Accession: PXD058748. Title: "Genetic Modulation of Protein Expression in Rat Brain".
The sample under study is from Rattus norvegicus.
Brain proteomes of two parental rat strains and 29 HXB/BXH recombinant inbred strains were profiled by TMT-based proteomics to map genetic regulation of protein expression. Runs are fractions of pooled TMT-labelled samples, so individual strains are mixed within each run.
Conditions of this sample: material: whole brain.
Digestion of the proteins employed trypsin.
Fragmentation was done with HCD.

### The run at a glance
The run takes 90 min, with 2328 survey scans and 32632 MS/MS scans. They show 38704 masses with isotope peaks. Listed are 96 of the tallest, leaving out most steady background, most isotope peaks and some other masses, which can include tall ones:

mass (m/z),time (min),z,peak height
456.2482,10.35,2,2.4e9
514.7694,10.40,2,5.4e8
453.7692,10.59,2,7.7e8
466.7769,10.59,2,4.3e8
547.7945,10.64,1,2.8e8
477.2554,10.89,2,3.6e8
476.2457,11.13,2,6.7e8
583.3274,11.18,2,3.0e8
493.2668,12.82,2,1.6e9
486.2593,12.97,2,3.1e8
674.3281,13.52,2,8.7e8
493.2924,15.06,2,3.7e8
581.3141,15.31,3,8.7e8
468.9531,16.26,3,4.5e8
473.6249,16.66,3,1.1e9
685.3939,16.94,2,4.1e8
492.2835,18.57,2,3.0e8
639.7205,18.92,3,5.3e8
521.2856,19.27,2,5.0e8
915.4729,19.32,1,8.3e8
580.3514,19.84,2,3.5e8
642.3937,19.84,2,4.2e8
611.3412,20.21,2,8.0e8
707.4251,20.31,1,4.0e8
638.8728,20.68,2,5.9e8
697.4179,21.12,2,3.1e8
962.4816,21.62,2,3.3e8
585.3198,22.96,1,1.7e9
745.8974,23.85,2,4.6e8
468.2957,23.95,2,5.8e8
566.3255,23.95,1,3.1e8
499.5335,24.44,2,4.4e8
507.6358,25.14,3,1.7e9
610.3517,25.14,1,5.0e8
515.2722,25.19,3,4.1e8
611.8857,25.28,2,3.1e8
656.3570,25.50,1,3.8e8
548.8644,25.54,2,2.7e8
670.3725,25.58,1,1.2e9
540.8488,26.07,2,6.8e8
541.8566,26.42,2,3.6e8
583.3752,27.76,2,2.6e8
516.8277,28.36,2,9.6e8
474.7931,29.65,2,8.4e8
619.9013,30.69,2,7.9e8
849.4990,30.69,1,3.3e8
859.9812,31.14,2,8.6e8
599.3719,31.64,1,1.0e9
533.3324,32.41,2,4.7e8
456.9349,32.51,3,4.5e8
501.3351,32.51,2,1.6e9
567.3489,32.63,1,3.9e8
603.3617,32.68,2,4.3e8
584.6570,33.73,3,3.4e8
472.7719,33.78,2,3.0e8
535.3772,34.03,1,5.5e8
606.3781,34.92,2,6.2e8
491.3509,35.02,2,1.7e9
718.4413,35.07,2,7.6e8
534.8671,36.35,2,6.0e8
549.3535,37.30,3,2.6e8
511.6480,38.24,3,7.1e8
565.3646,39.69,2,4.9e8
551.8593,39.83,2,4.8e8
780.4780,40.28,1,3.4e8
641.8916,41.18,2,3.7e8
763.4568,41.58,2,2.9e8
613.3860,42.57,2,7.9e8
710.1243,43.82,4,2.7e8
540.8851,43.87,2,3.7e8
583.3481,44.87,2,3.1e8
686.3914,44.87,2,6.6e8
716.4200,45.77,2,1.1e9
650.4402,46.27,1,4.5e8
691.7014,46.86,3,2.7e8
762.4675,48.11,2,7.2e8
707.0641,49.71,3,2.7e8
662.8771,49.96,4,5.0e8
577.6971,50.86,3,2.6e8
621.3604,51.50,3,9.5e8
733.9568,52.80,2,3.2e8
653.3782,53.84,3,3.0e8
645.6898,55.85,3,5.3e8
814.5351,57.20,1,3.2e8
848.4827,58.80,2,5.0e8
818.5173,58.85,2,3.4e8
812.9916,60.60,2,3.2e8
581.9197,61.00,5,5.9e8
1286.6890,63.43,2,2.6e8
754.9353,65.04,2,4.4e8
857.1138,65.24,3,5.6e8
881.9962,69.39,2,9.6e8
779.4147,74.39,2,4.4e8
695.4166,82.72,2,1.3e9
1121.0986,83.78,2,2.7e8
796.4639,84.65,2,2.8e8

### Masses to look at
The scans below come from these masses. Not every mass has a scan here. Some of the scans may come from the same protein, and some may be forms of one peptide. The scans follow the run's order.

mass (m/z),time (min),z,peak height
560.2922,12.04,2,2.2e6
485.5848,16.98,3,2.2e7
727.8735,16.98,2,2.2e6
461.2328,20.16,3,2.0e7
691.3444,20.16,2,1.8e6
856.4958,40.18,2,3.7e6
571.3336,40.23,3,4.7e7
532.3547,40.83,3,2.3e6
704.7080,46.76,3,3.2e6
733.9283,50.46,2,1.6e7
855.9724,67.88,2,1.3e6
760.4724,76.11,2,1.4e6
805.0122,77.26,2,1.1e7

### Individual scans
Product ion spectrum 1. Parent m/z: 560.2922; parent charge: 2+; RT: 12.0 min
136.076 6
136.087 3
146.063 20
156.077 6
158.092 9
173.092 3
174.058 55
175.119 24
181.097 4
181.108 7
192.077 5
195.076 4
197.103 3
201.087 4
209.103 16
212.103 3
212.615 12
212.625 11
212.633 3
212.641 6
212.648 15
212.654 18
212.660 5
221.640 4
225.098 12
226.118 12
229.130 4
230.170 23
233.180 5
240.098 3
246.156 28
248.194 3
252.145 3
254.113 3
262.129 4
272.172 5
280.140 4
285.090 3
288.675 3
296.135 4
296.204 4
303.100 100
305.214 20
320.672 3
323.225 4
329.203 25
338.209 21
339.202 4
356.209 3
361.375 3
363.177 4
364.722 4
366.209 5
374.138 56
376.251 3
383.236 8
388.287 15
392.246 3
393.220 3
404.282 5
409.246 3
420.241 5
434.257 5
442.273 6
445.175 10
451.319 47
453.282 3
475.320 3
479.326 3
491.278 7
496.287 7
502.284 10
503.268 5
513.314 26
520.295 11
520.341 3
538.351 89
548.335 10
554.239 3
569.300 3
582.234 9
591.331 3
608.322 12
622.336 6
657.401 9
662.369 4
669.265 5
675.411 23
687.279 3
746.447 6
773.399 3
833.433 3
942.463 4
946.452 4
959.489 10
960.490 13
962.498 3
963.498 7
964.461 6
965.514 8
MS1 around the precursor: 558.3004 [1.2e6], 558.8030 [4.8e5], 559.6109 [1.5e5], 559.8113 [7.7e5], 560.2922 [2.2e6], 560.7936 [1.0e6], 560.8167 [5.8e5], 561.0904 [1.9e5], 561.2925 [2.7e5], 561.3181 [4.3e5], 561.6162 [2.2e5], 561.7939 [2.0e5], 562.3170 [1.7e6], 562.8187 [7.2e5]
Best hit: [Acetyl]-MEAAHSK[TMTpro] (0.99)
From: Sarcoplasmic/endoplasmic reticulum calcium ATPase 1 (Atp2a1, Q64578)
Fragment ions: 451.319: y1; 538.351: y2; 675.411: y3; 746.447: y4; 409.246: y5++; 174.058: b1; 303.100: b2; 374.138: b3; 445.175: b4; 582.234: b5; 669.265: b6; 520.341: y2-H2O; 657.401: y3-H2O; 364.722: y4-H2O++; 285.090: b2-H2O; 146.063: a1; 554.239: a5; 173.092: int(EA-CO); 181.108: int(AH-CO); 197.103: int(HS-CO); 201.087: int(EA); 209.103: int(AH); 225.098: int(HS); 280.140: int(AAH); 296.135: int(AHS); 305.214: whole tag

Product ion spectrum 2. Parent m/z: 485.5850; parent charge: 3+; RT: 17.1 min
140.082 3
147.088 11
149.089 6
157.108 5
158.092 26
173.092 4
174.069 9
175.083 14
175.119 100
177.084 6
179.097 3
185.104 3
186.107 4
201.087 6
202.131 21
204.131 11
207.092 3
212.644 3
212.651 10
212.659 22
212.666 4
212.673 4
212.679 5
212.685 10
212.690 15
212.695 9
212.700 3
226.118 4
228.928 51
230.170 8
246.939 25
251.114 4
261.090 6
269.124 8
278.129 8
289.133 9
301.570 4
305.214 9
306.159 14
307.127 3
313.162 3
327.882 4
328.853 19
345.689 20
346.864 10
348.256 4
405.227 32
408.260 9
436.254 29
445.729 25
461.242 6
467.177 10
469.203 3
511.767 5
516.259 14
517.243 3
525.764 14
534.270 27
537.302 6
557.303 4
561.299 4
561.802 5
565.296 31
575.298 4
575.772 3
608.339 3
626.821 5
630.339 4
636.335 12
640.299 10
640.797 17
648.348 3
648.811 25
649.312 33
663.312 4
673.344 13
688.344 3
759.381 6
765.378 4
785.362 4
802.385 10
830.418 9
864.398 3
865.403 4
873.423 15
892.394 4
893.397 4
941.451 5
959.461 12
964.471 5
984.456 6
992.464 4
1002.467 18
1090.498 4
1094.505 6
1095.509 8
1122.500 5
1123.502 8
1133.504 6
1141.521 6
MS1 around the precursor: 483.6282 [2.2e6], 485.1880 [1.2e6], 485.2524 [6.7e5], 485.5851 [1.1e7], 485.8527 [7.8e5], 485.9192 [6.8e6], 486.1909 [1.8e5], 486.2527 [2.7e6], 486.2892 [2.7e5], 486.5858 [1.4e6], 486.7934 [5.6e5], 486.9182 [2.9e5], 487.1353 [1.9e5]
Best hit: [TMTpro]-MEAEREVMR (0.99)
From: Complexin-1 (Cplx1, P63041)
Fragment ions: 175.119: y1; 306.159: y2; 405.227: y3; 534.270: y4; 345.689: y5++; 445.729: y7++; 436.254: b1; 565.296: b2; 636.335: b3; 765.378: b4; 461.242: b5++; 525.764: b6++; 575.298: b7++; 157.108: y1-H2O; 158.092: y1-NH3; 289.133: y2-NH3; 516.259: y4-H2O; 517.243: y4-NH3; 673.344: y5-NH3; 802.385: y6-NH3; 873.423: y7-NH3; 1002.467: y8-NH3; 408.260: a1; 537.302: a2; 608.339: a3; 173.092: int(EA-CO); 201.087: int(EA); 305.214: whole tag

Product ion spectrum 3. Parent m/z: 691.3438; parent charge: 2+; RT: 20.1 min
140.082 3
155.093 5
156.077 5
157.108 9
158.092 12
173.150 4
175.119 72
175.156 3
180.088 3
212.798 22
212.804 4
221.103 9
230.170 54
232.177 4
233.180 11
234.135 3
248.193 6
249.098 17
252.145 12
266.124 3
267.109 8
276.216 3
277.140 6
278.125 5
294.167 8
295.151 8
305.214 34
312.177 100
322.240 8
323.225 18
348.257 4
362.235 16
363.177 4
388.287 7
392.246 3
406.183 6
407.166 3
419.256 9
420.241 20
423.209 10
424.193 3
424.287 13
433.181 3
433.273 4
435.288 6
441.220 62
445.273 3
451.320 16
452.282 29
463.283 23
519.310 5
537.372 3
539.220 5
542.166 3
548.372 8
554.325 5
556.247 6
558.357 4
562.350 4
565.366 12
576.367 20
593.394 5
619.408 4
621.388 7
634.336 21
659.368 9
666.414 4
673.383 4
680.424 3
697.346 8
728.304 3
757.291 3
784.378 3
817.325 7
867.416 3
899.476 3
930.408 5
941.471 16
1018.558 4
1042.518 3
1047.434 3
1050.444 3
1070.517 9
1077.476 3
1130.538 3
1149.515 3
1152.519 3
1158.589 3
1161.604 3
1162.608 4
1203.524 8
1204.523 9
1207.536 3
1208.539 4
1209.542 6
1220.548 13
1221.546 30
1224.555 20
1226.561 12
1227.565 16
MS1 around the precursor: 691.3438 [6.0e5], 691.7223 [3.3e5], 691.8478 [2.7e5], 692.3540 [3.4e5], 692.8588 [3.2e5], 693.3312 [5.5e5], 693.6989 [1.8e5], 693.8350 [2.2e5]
Best hit: [TMTpro]-FLTC[Carbamidomethyl]DEHR (0.99)
From: Inositol 1,4,5-trisphosphate-gated calcium channel ITPR1 (Itpr1, P29994)
Fragment ions: 175.119: y1; 312.177: y2; 441.220: y3; 556.247: y4; 817.325: y6; 930.408: y7; 452.282: b1; 565.366: b2; 666.414: b3; 941.471: b5; 1070.517: b6; 157.108: y1-H2O; 158.092: y1-NH3; 294.167: y2-H2O; 295.151: y2-NH3; 423.209: y3-H2O; 424.193: y3-NH3; 539.220: y4-NH3; 424.287: a1; 537.372: a2; 1042.518: a6; 542.166: int(C[Carbamidomethyl]DEH); 305.214: whole tag

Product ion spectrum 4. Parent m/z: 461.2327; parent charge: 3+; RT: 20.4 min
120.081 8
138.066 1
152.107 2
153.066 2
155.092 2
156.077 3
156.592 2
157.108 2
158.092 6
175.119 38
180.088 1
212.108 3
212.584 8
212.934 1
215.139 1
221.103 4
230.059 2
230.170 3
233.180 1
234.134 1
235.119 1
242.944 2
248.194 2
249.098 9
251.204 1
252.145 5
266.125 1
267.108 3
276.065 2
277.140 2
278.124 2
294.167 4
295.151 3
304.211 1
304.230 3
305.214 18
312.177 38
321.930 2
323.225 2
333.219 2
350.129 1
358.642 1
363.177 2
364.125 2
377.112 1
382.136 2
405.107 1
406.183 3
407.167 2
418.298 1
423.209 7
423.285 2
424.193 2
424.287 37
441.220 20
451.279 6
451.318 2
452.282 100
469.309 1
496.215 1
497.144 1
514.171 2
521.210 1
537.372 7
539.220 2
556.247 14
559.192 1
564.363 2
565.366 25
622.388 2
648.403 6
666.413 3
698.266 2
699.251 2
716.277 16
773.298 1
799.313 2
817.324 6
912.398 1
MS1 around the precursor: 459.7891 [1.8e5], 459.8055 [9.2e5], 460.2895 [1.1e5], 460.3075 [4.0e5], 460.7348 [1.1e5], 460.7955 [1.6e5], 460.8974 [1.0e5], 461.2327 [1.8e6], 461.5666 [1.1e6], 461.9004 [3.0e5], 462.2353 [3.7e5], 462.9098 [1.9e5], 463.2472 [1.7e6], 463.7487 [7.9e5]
Same neutral mass as scan 3, at another charge and at about the same time. Recurring here: scan 3's b1, b2, b3, y1, y2, y3, y4 and y6.
Best hit: [TMTpro]-FLTC[Carbamidomethyl]DEHR (0.99)
From: Inositol 1,4,5-trisphosphate-gated calcium channel ITPR1 (Itpr1, P29994)
Fragment ions: 175.119: y1; 312.177: y2; 156.592: y2++; 441.220: y3; 556.247: y4; 716.277: y5; 358.642: y5++; 817.324: y6; 452.282: b1; 565.366: b2; 666.413: b3; 157.108: y1-H2O; 158.092: y1-NH3; 294.167: y2-H2O; 295.151: y2-NH3; 423.209: y3-H2O; 424.193: y3-NH3; 212.108: y3-H2O++; 539.220: y4-NH3; 698.266: y5-H2O; 699.251: y5-NH3; 350.129: y5-NH3++; 799.313: y6-H2O; 912.398: y7-H2O; 648.403: b3-H2O; 424.287: a1; 537.372: a2; 215.139: int(LT); 249.098: int(EH-H2O); 267.108: int(EH); 276.065: int(C[Carbamidomethyl]D); 364.125: int(DEH-H2O); 377.112: int(TC[Carbamidomethyl]D); 382.136: int(DEH); 405.107: int(C[Carbamidomethyl]DE); 120.081: immonium F; 305.214: whole tag

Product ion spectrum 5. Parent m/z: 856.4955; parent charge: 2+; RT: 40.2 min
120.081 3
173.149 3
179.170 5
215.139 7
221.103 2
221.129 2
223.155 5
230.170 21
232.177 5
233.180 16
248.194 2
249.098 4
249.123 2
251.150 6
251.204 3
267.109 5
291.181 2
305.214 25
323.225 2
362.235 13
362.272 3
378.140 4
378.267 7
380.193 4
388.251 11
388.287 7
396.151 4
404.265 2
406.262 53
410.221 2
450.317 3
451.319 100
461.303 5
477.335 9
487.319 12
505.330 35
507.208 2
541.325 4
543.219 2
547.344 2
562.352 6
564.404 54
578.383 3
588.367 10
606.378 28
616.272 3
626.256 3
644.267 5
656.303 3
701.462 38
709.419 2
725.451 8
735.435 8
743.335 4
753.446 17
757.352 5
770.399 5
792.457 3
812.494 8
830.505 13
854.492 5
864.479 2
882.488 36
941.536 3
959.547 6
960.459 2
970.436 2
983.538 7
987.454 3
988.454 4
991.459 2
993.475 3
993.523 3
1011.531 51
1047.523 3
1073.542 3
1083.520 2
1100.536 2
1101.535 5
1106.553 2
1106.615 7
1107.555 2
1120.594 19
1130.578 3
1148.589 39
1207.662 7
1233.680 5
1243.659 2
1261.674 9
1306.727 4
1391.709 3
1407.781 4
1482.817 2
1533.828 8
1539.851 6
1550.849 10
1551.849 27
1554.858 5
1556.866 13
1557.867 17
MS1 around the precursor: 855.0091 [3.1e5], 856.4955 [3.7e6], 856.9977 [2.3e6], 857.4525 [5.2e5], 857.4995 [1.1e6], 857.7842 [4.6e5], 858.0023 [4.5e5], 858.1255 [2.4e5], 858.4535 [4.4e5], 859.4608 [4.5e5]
Best hit: [TMTpro]-TVTFEEHIK[TMTpro] (0.99)
From: Inositol 1,4,5-trisphosphate-gated calcium channel ITPR1 (Itpr1, P29994)
Fragment ions: 451.319: y1; 564.404: y2; 701.462: y3; 830.505: y4; 959.547: y5; 1106.615: y6; 1207.662: y7; 1306.727: y8; 406.262: b1; 505.330: b2; 606.378: b3; 753.446: b4; 882.488: b5; 1011.531: b6; 1148.589: b7; 1261.674: b8; 812.494: y4-H2O; 941.536: y5-H2O; 487.319: b2-H2O; 588.367: b3-H2O; 735.435: b4-H2O; 864.479: b5-H2O; 993.523: b6-H2O; 1130.578: b7-H2O; 1243.659: b8-H2O; 378.267: a1; 477.335: a2; 578.383: a3; 725.451: a4; 854.492: a5; 983.538: a6; 1120.594: a7; 1233.680: a8; 221.129: int(TF-CO); 223.155: int(HI-CO); 249.098: int(EH-H2O); 249.123: int(TF); 251.150: int(HI); 267.109: int(EH); 378.140: int(EEH-H2O); 380.193: int(EHI); 396.151: int(EEH); 507.208: int(TFEE); 543.219: int(FEEH); 120.081: immonium F; 305.214: whole tag

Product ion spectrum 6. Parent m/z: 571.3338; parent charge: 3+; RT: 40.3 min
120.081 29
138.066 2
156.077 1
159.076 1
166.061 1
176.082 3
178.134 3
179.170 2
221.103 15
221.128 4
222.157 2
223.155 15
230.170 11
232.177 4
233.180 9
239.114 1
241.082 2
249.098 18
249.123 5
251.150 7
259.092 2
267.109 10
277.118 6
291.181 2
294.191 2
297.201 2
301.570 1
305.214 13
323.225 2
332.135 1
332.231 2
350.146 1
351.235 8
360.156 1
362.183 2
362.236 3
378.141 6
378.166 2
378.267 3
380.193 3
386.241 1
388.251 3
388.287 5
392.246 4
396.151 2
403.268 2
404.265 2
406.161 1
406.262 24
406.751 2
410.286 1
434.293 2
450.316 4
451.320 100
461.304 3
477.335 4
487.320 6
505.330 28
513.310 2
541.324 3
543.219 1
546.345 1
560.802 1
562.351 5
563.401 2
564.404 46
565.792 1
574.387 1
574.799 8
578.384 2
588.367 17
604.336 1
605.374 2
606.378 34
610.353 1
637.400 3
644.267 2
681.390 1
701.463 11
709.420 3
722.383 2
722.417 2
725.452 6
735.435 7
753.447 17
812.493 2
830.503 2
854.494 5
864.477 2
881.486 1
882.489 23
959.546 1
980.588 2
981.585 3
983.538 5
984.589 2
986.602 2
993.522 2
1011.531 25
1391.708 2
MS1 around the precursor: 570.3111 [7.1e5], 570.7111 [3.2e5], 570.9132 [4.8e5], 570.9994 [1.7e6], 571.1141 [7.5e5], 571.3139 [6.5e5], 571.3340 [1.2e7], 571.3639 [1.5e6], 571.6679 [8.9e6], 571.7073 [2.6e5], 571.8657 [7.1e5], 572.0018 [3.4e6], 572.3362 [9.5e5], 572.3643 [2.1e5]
The same neutral mass as scan 5, in a different charge state and at about the same time. Recurring here: scan 5's b4, b5, b6, y1, y2, y3, y4 and y5.
Best hit: [TMTpro]-TVTFEEHIK[TMTpro] (0.99)
From: Inositol 1,4,5-trisphosphate-gated calcium channel ITPR1 (Itpr1, P29994)
Fragment ions: 451.320: y1; 564.404: y2; 701.463: y3; 351.235: y3++; 830.503: y4; 959.546: y5; 604.336: y7++; 406.262: b1; 505.330: b2; 606.378: b3; 753.447: b4; 882.489: b5; 1011.531: b6; 574.799: b7++; 434.293: y1-NH3; 812.493: y4-H2O; 406.751: y4-H2O++; 487.320: b2-H2O; 588.367: b3-H2O; 735.435: b4-H2O; 864.477: b5-H2O; 993.522: b6-H2O; 565.792: b7-H2O++; 378.267: a1; 477.335: a2; 578.384: a3; 725.452: a4; 854.494: a5; 983.538: a6; 221.128: int(TF-CO); 223.155: int(HI-CO); 239.114: int(EH-CO); 241.082: int(EE-H2O); 249.098: int(EH-H2O); 249.123: int(TF); 251.150: int(HI); 259.092: int(EE); 267.109: int(EH); 277.118: int(FE); 360.156: int(TFE-H2O); 362.183: int(EHI-H2O); 378.141: int(EEH-H2O); 378.166: int(TFE); 380.193: int(EHI); 396.151: int(EEH); 406.161: int(FEE); 543.219: int(FEEH); 120.081: immonium F; 305.214: whole tag

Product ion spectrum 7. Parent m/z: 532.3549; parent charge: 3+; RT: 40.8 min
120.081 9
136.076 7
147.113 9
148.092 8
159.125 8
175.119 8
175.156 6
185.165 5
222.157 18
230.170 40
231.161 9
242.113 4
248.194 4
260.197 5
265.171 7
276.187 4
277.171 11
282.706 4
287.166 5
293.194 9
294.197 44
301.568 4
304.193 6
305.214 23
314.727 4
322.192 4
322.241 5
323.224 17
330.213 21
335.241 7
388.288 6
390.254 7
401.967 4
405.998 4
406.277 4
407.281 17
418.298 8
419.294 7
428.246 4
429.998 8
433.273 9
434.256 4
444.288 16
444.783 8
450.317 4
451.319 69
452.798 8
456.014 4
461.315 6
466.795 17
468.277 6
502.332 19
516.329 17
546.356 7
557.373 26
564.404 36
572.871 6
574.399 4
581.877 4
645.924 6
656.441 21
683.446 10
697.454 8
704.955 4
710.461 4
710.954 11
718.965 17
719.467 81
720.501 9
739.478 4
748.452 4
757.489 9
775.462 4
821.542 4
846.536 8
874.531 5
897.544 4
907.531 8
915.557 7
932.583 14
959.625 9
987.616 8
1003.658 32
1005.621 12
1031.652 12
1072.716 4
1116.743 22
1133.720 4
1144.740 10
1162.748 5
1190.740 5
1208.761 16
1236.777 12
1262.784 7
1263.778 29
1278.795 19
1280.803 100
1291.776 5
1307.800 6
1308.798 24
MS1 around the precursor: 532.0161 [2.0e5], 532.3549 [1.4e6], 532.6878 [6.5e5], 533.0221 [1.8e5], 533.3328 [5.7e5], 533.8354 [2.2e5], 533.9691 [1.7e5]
Best hit: [TMTpro]-RLVTTGVLK[TMTpro] (0.99)
From: Histone H1.0 (H1-0, P43278)
Fragment ions: 451.319: y1; 564.404: y2; 282.706: y2++; 821.542: y5; 461.315: b1; 231.161: b1++; 574.399: b2; 932.583: b6; 466.795: b6++; 1031.652: b7; 516.329: b7++; 1144.740: b8; 572.871: b8++; 557.373: b2-NH3; 656.441: b3-NH3; 757.489: b4-NH3; 915.557: b6-NH3; 1003.658: a7; 1116.743: a8; 305.214: whole tag

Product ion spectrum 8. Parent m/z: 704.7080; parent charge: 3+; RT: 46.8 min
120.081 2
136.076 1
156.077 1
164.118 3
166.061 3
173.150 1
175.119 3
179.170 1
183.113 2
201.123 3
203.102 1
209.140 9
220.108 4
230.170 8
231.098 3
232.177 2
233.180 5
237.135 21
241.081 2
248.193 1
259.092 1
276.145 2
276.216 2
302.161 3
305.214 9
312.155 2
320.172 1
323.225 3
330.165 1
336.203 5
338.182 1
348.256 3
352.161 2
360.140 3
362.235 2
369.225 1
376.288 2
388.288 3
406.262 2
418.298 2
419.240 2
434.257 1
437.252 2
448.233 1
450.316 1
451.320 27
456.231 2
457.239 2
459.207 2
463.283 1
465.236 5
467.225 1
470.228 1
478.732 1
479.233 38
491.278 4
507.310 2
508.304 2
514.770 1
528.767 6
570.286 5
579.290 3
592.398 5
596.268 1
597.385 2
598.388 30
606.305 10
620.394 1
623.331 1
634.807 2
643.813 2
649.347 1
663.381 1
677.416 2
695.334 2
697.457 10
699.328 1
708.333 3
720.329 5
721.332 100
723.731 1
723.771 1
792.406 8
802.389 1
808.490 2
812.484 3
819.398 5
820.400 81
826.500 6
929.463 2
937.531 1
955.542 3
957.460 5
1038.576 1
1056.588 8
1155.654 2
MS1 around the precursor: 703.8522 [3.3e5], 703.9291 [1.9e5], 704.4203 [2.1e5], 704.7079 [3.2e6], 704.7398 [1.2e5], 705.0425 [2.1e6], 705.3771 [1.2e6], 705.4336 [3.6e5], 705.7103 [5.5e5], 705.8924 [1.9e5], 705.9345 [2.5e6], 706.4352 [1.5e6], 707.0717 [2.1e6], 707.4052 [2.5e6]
Best hit: [TMTpro]-GEDDVHVTEEVFK[TMTpro] (0.99)
From: Paladin (Pald1, D3ZCT5)
Fragment ions: 451.320: y1; 598.388: y2; 697.457: y3; 826.500: y4; 955.542: y5; 1056.588: y6; 1155.654: y7; 362.235: b1; 491.278: b2; 606.305: b3; 721.332: b4; 820.400: b5; 957.460: b6; 479.233: b6++; 528.767: b7++; 579.290: b8++; 643.813: b9++; 708.333: b10++; 808.490: y4-H2O; 937.531: y5-H2O; 1038.576: y6-H2O; 802.389: b5-H2O; 470.228: b6-H2O++; 570.286: b8-H2O++; 634.807: b9-H2O++; 699.328: b10-H2O++; 463.283: a2; 792.406: a5; 929.463: a6; 183.113: int(VT-H2O); 201.123: int(VT); 203.102: int(TE-CO); 209.140: int(VH-CO); 231.098: int(TE); 237.135: int(VH); 241.081: int(EE-H2O); 259.092: int(EE); 312.155: int(VTE-H2O); 320.172: int(HVT-H2O); 330.165: int(VTE); 336.203: int(VHV); 338.182: int(HVT); 352.161: int(DVH); 360.140: int(TEE); 437.252: int(VHVT); 459.207: int(VTEE); 467.225: int(HVTE); 120.081: immonium F; 305.214: whole tag

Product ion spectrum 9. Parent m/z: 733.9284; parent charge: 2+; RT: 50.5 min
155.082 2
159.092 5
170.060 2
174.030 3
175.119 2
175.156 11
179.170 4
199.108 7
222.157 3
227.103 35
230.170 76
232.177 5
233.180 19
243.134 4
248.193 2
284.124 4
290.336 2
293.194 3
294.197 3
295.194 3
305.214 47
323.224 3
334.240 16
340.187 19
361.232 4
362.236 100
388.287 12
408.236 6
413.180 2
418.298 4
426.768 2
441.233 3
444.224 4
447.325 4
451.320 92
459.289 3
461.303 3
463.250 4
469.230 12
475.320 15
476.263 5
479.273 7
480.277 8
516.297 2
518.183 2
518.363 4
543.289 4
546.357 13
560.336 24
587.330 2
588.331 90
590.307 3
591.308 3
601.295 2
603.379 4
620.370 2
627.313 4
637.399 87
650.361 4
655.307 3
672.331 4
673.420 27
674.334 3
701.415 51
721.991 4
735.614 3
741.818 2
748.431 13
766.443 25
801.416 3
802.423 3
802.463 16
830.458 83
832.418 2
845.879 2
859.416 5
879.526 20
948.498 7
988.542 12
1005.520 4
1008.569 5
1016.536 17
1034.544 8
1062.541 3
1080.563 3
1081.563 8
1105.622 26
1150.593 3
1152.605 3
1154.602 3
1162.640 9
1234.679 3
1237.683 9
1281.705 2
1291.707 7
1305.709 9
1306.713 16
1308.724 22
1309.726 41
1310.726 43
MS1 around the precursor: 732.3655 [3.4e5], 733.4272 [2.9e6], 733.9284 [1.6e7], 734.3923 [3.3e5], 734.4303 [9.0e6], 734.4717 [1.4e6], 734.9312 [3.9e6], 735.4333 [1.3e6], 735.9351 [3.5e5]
Best hit: [TMTpro]-GPELEWK[TMTpro] (0.99)
From: NADH:ubiquinone oxidoreductase subunit V3 (Ndufv3, G3V644)
Fragment ions: 451.320: y1; 637.399: y2; 766.443: y3; 879.526: y4; 1008.569: y5; 1105.622: y6; 362.236: b1; 459.289: b2; 588.331: b3; 701.415: b4; 830.458: b5; 1016.536: b6; 620.370: y2-NH3; 748.431: y3-H2O; 334.240: a1; 560.336: a3; 673.420: a4; 802.463: a5; 988.542: a6; 199.108: int(PE-CO); 227.103: int(PE); 243.134: int(EL); 340.187: int(PEL); 469.230: int(PELE); 655.307: int(PELEW); 159.092: immonium W; 305.214: whole tag

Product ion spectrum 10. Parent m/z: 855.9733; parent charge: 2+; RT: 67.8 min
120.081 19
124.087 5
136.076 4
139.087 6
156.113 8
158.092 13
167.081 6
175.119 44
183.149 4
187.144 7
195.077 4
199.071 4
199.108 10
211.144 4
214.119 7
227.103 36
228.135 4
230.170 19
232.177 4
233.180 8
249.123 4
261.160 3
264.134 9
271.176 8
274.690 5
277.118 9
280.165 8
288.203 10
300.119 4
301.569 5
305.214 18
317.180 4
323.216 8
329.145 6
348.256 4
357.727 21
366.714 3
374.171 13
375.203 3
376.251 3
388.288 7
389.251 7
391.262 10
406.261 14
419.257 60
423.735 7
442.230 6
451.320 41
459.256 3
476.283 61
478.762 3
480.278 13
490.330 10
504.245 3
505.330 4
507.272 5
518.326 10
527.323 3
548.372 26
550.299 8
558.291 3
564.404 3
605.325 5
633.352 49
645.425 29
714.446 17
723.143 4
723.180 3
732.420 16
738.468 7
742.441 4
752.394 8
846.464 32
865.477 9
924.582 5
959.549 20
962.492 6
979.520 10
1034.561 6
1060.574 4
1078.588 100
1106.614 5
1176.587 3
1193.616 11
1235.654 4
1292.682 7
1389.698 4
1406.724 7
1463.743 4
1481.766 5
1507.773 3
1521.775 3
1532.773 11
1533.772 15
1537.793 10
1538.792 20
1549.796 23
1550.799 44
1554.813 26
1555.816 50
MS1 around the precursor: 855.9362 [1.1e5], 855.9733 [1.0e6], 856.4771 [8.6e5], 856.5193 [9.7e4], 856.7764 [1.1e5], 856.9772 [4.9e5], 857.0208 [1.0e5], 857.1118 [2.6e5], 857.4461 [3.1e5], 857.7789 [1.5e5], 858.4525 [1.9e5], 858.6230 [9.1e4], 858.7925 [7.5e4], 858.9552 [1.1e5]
Best hit: [TMTpro]-NVDVNLFESTIR (0.99)
From: Endoplasmic reticulum mannosyl-oligosaccharide 1,2-alpha-mannosidase (Man1b1, B2GUY0)
Fragment ions: 175.119: y1; 288.203: y2; 389.251: y3; 476.283: y4; 605.325: y5; 752.394: y6; 865.477: y7; 979.520: y8; 1078.588: y9; 1193.616: y10; 1292.682: y11; 419.257: b1; 518.326: b2; 633.352: b3; 732.420: b4; 846.464: b5; 959.549: b6; 1106.614: b7; 1235.654: b8; 158.092: y1-NH3; 271.176: y2-NH3; 459.256: y4-NH3; 962.492: y8-NH3; 1060.574: y9-H2O; 1176.587: y10-NH3; 1406.724: b10-NH3; 391.262: a1; 490.330: a2; 214.119: int(VN); 228.135: int(NL); 249.123: int(FE-CO); 261.160: int(LF); 277.118: int(FE); 329.145: int(DVN); 375.203: int(NLF); 442.230: int(DVNL); 504.245: int(NLFE); 120.081: immonium F; 305.214: whole tag

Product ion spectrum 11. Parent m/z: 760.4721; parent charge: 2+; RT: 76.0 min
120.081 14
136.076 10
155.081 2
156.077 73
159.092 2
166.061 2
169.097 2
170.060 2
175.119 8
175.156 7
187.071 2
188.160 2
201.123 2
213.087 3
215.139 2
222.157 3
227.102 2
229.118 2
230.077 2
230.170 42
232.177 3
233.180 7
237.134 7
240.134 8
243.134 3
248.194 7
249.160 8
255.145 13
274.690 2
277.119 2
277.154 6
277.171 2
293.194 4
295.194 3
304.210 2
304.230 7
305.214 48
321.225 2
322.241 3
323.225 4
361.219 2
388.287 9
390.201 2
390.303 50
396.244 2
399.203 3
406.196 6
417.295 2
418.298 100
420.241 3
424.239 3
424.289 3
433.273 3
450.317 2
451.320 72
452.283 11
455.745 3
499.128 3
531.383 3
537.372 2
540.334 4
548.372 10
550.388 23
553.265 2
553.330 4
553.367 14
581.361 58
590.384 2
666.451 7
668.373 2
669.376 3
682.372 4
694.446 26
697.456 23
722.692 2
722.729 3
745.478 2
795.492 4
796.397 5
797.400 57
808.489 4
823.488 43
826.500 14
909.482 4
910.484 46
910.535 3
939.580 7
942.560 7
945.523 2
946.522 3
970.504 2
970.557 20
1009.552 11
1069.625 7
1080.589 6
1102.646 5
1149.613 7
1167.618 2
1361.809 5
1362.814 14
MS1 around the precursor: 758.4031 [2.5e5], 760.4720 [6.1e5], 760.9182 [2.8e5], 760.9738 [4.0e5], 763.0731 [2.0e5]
Best hit: [TMTpro]-LYIEFVK[TMTpro] (0.99)
From: Malectin (Mlec, Q5FVQ4)
Fragment ions: 451.320: y1; 550.388: y2; 697.456: y3; 826.500: y4; 939.580: y5; 1102.646: y6; 418.298: b1; 581.361: b2; 694.446: b3; 823.488: b4; 970.557: b5; 1069.625: b6; 808.489: y4-H2O; 390.303: a1; 553.367: a2; 666.451: a3; 795.492: a4; 942.560: a5; 215.139: int(IE-CO); 243.134: int(IE); 249.160: int(YI-CO); 277.119: int(EF); 277.154: int(YI); 390.201: int(IEF); 406.196: int(YIE); 553.265: int(YIEF); 120.081: immonium F; 136.076: immonium Y; 305.214: whole tag

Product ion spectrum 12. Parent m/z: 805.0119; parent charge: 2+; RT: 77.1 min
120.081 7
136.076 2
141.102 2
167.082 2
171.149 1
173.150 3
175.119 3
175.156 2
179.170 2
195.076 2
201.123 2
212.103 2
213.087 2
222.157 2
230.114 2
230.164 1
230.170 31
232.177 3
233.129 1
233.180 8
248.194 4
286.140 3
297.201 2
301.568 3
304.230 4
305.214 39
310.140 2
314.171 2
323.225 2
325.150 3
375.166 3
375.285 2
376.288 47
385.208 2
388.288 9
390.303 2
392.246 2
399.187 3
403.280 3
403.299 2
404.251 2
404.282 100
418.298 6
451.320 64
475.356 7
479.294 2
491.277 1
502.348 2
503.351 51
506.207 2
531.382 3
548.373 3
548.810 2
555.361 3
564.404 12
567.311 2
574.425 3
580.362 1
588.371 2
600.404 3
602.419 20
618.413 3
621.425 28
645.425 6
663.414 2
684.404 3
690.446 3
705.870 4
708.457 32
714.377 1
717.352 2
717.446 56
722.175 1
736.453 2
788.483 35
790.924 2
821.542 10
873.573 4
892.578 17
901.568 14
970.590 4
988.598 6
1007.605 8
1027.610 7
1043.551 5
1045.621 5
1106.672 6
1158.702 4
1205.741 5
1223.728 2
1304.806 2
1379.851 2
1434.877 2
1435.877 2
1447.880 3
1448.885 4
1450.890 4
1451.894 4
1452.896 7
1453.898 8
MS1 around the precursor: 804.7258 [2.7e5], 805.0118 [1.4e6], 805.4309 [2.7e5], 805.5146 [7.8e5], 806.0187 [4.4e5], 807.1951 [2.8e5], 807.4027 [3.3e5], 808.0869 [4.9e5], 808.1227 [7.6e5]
Best hit: [TMTpro]-VVVDALSGLK[TMTpro] (0.99)
From: Creatine kinase U-type, mitochondrial (Ckmt1, P25809)
Fragment ions: 451.320: y1; 564.404: y2; 621.425: y3; 708.457: y4; 821.542: y5; 892.578: y6; 1007.605: y7; 1106.672: y8; 1205.741: y9; 404.282: b1; 503.351: b2; 602.419: b3; 717.446: b4; 788.483: b5; 901.568: b6; 988.598: b7; 1045.621: b8; 1158.702: b9; 690.446: y4-H2O; 970.590: b7-H2O; 1027.610: b8-H2O; 376.288: a1; 475.356: a2; 574.425: a3; 873.573: a6; 201.123: int(LS); 286.140: int(VDA); 314.171: int(VVD); 385.208: int(VVDA); 305.214: whole tag

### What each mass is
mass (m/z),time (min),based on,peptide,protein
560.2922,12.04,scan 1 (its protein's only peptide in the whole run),[Acetyl]-MEAAHSK[TMTpro],Atp2a1 (rests on one peptide)
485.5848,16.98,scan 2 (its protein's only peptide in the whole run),[TMTpro]-MEAEREVMR,Cplx1 (rests on one peptide)
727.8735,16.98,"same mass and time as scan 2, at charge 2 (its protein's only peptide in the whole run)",[TMTpro]-MEAEREVMR,Cplx1 (rests on one peptide)
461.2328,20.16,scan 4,[TMTpro]-FLTC[Carbamidomethyl]DEHR,Itpr1
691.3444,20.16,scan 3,[TMTpro]-FLTC[Carbamidomethyl]DEHR,Itpr1
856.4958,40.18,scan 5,[TMTpro]-TVTFEEHIK[TMTpro],Itpr1
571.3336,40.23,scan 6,[TMTpro]-TVTFEEHIK[TMTpro],Itpr1
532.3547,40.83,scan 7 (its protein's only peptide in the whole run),[TMTpro]-RLVTTGVLK[TMTpro],H1-0 (rests on one peptide)
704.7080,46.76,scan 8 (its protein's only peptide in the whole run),[TMTpro]-GEDDVHVTEEVFK[TMTpro],Pald1 (rests on one peptide)
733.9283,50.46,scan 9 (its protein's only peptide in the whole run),[TMTpro]-GPELEWK[TMTpro],Ndufv3 (rests on one peptide)
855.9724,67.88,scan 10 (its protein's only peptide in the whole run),[TMTpro]-NVDVNLFESTIR,Man1b1 (rests on one peptide)
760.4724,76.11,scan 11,[TMTpro]-LYIEFVK[TMTpro],Mlec
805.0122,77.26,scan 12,[TMTpro]-VVVDALSGLK[TMTpro],Ckmt1

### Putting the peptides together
- Scans 3, 4, 5 and 6: 2 peptides of Inositol 1,4,5-trisphosphate-gated calcium channel ITPR1 (Itpr1, P29994). These scans cover residues 250-257 and 2625-2633 of its 2750 residues.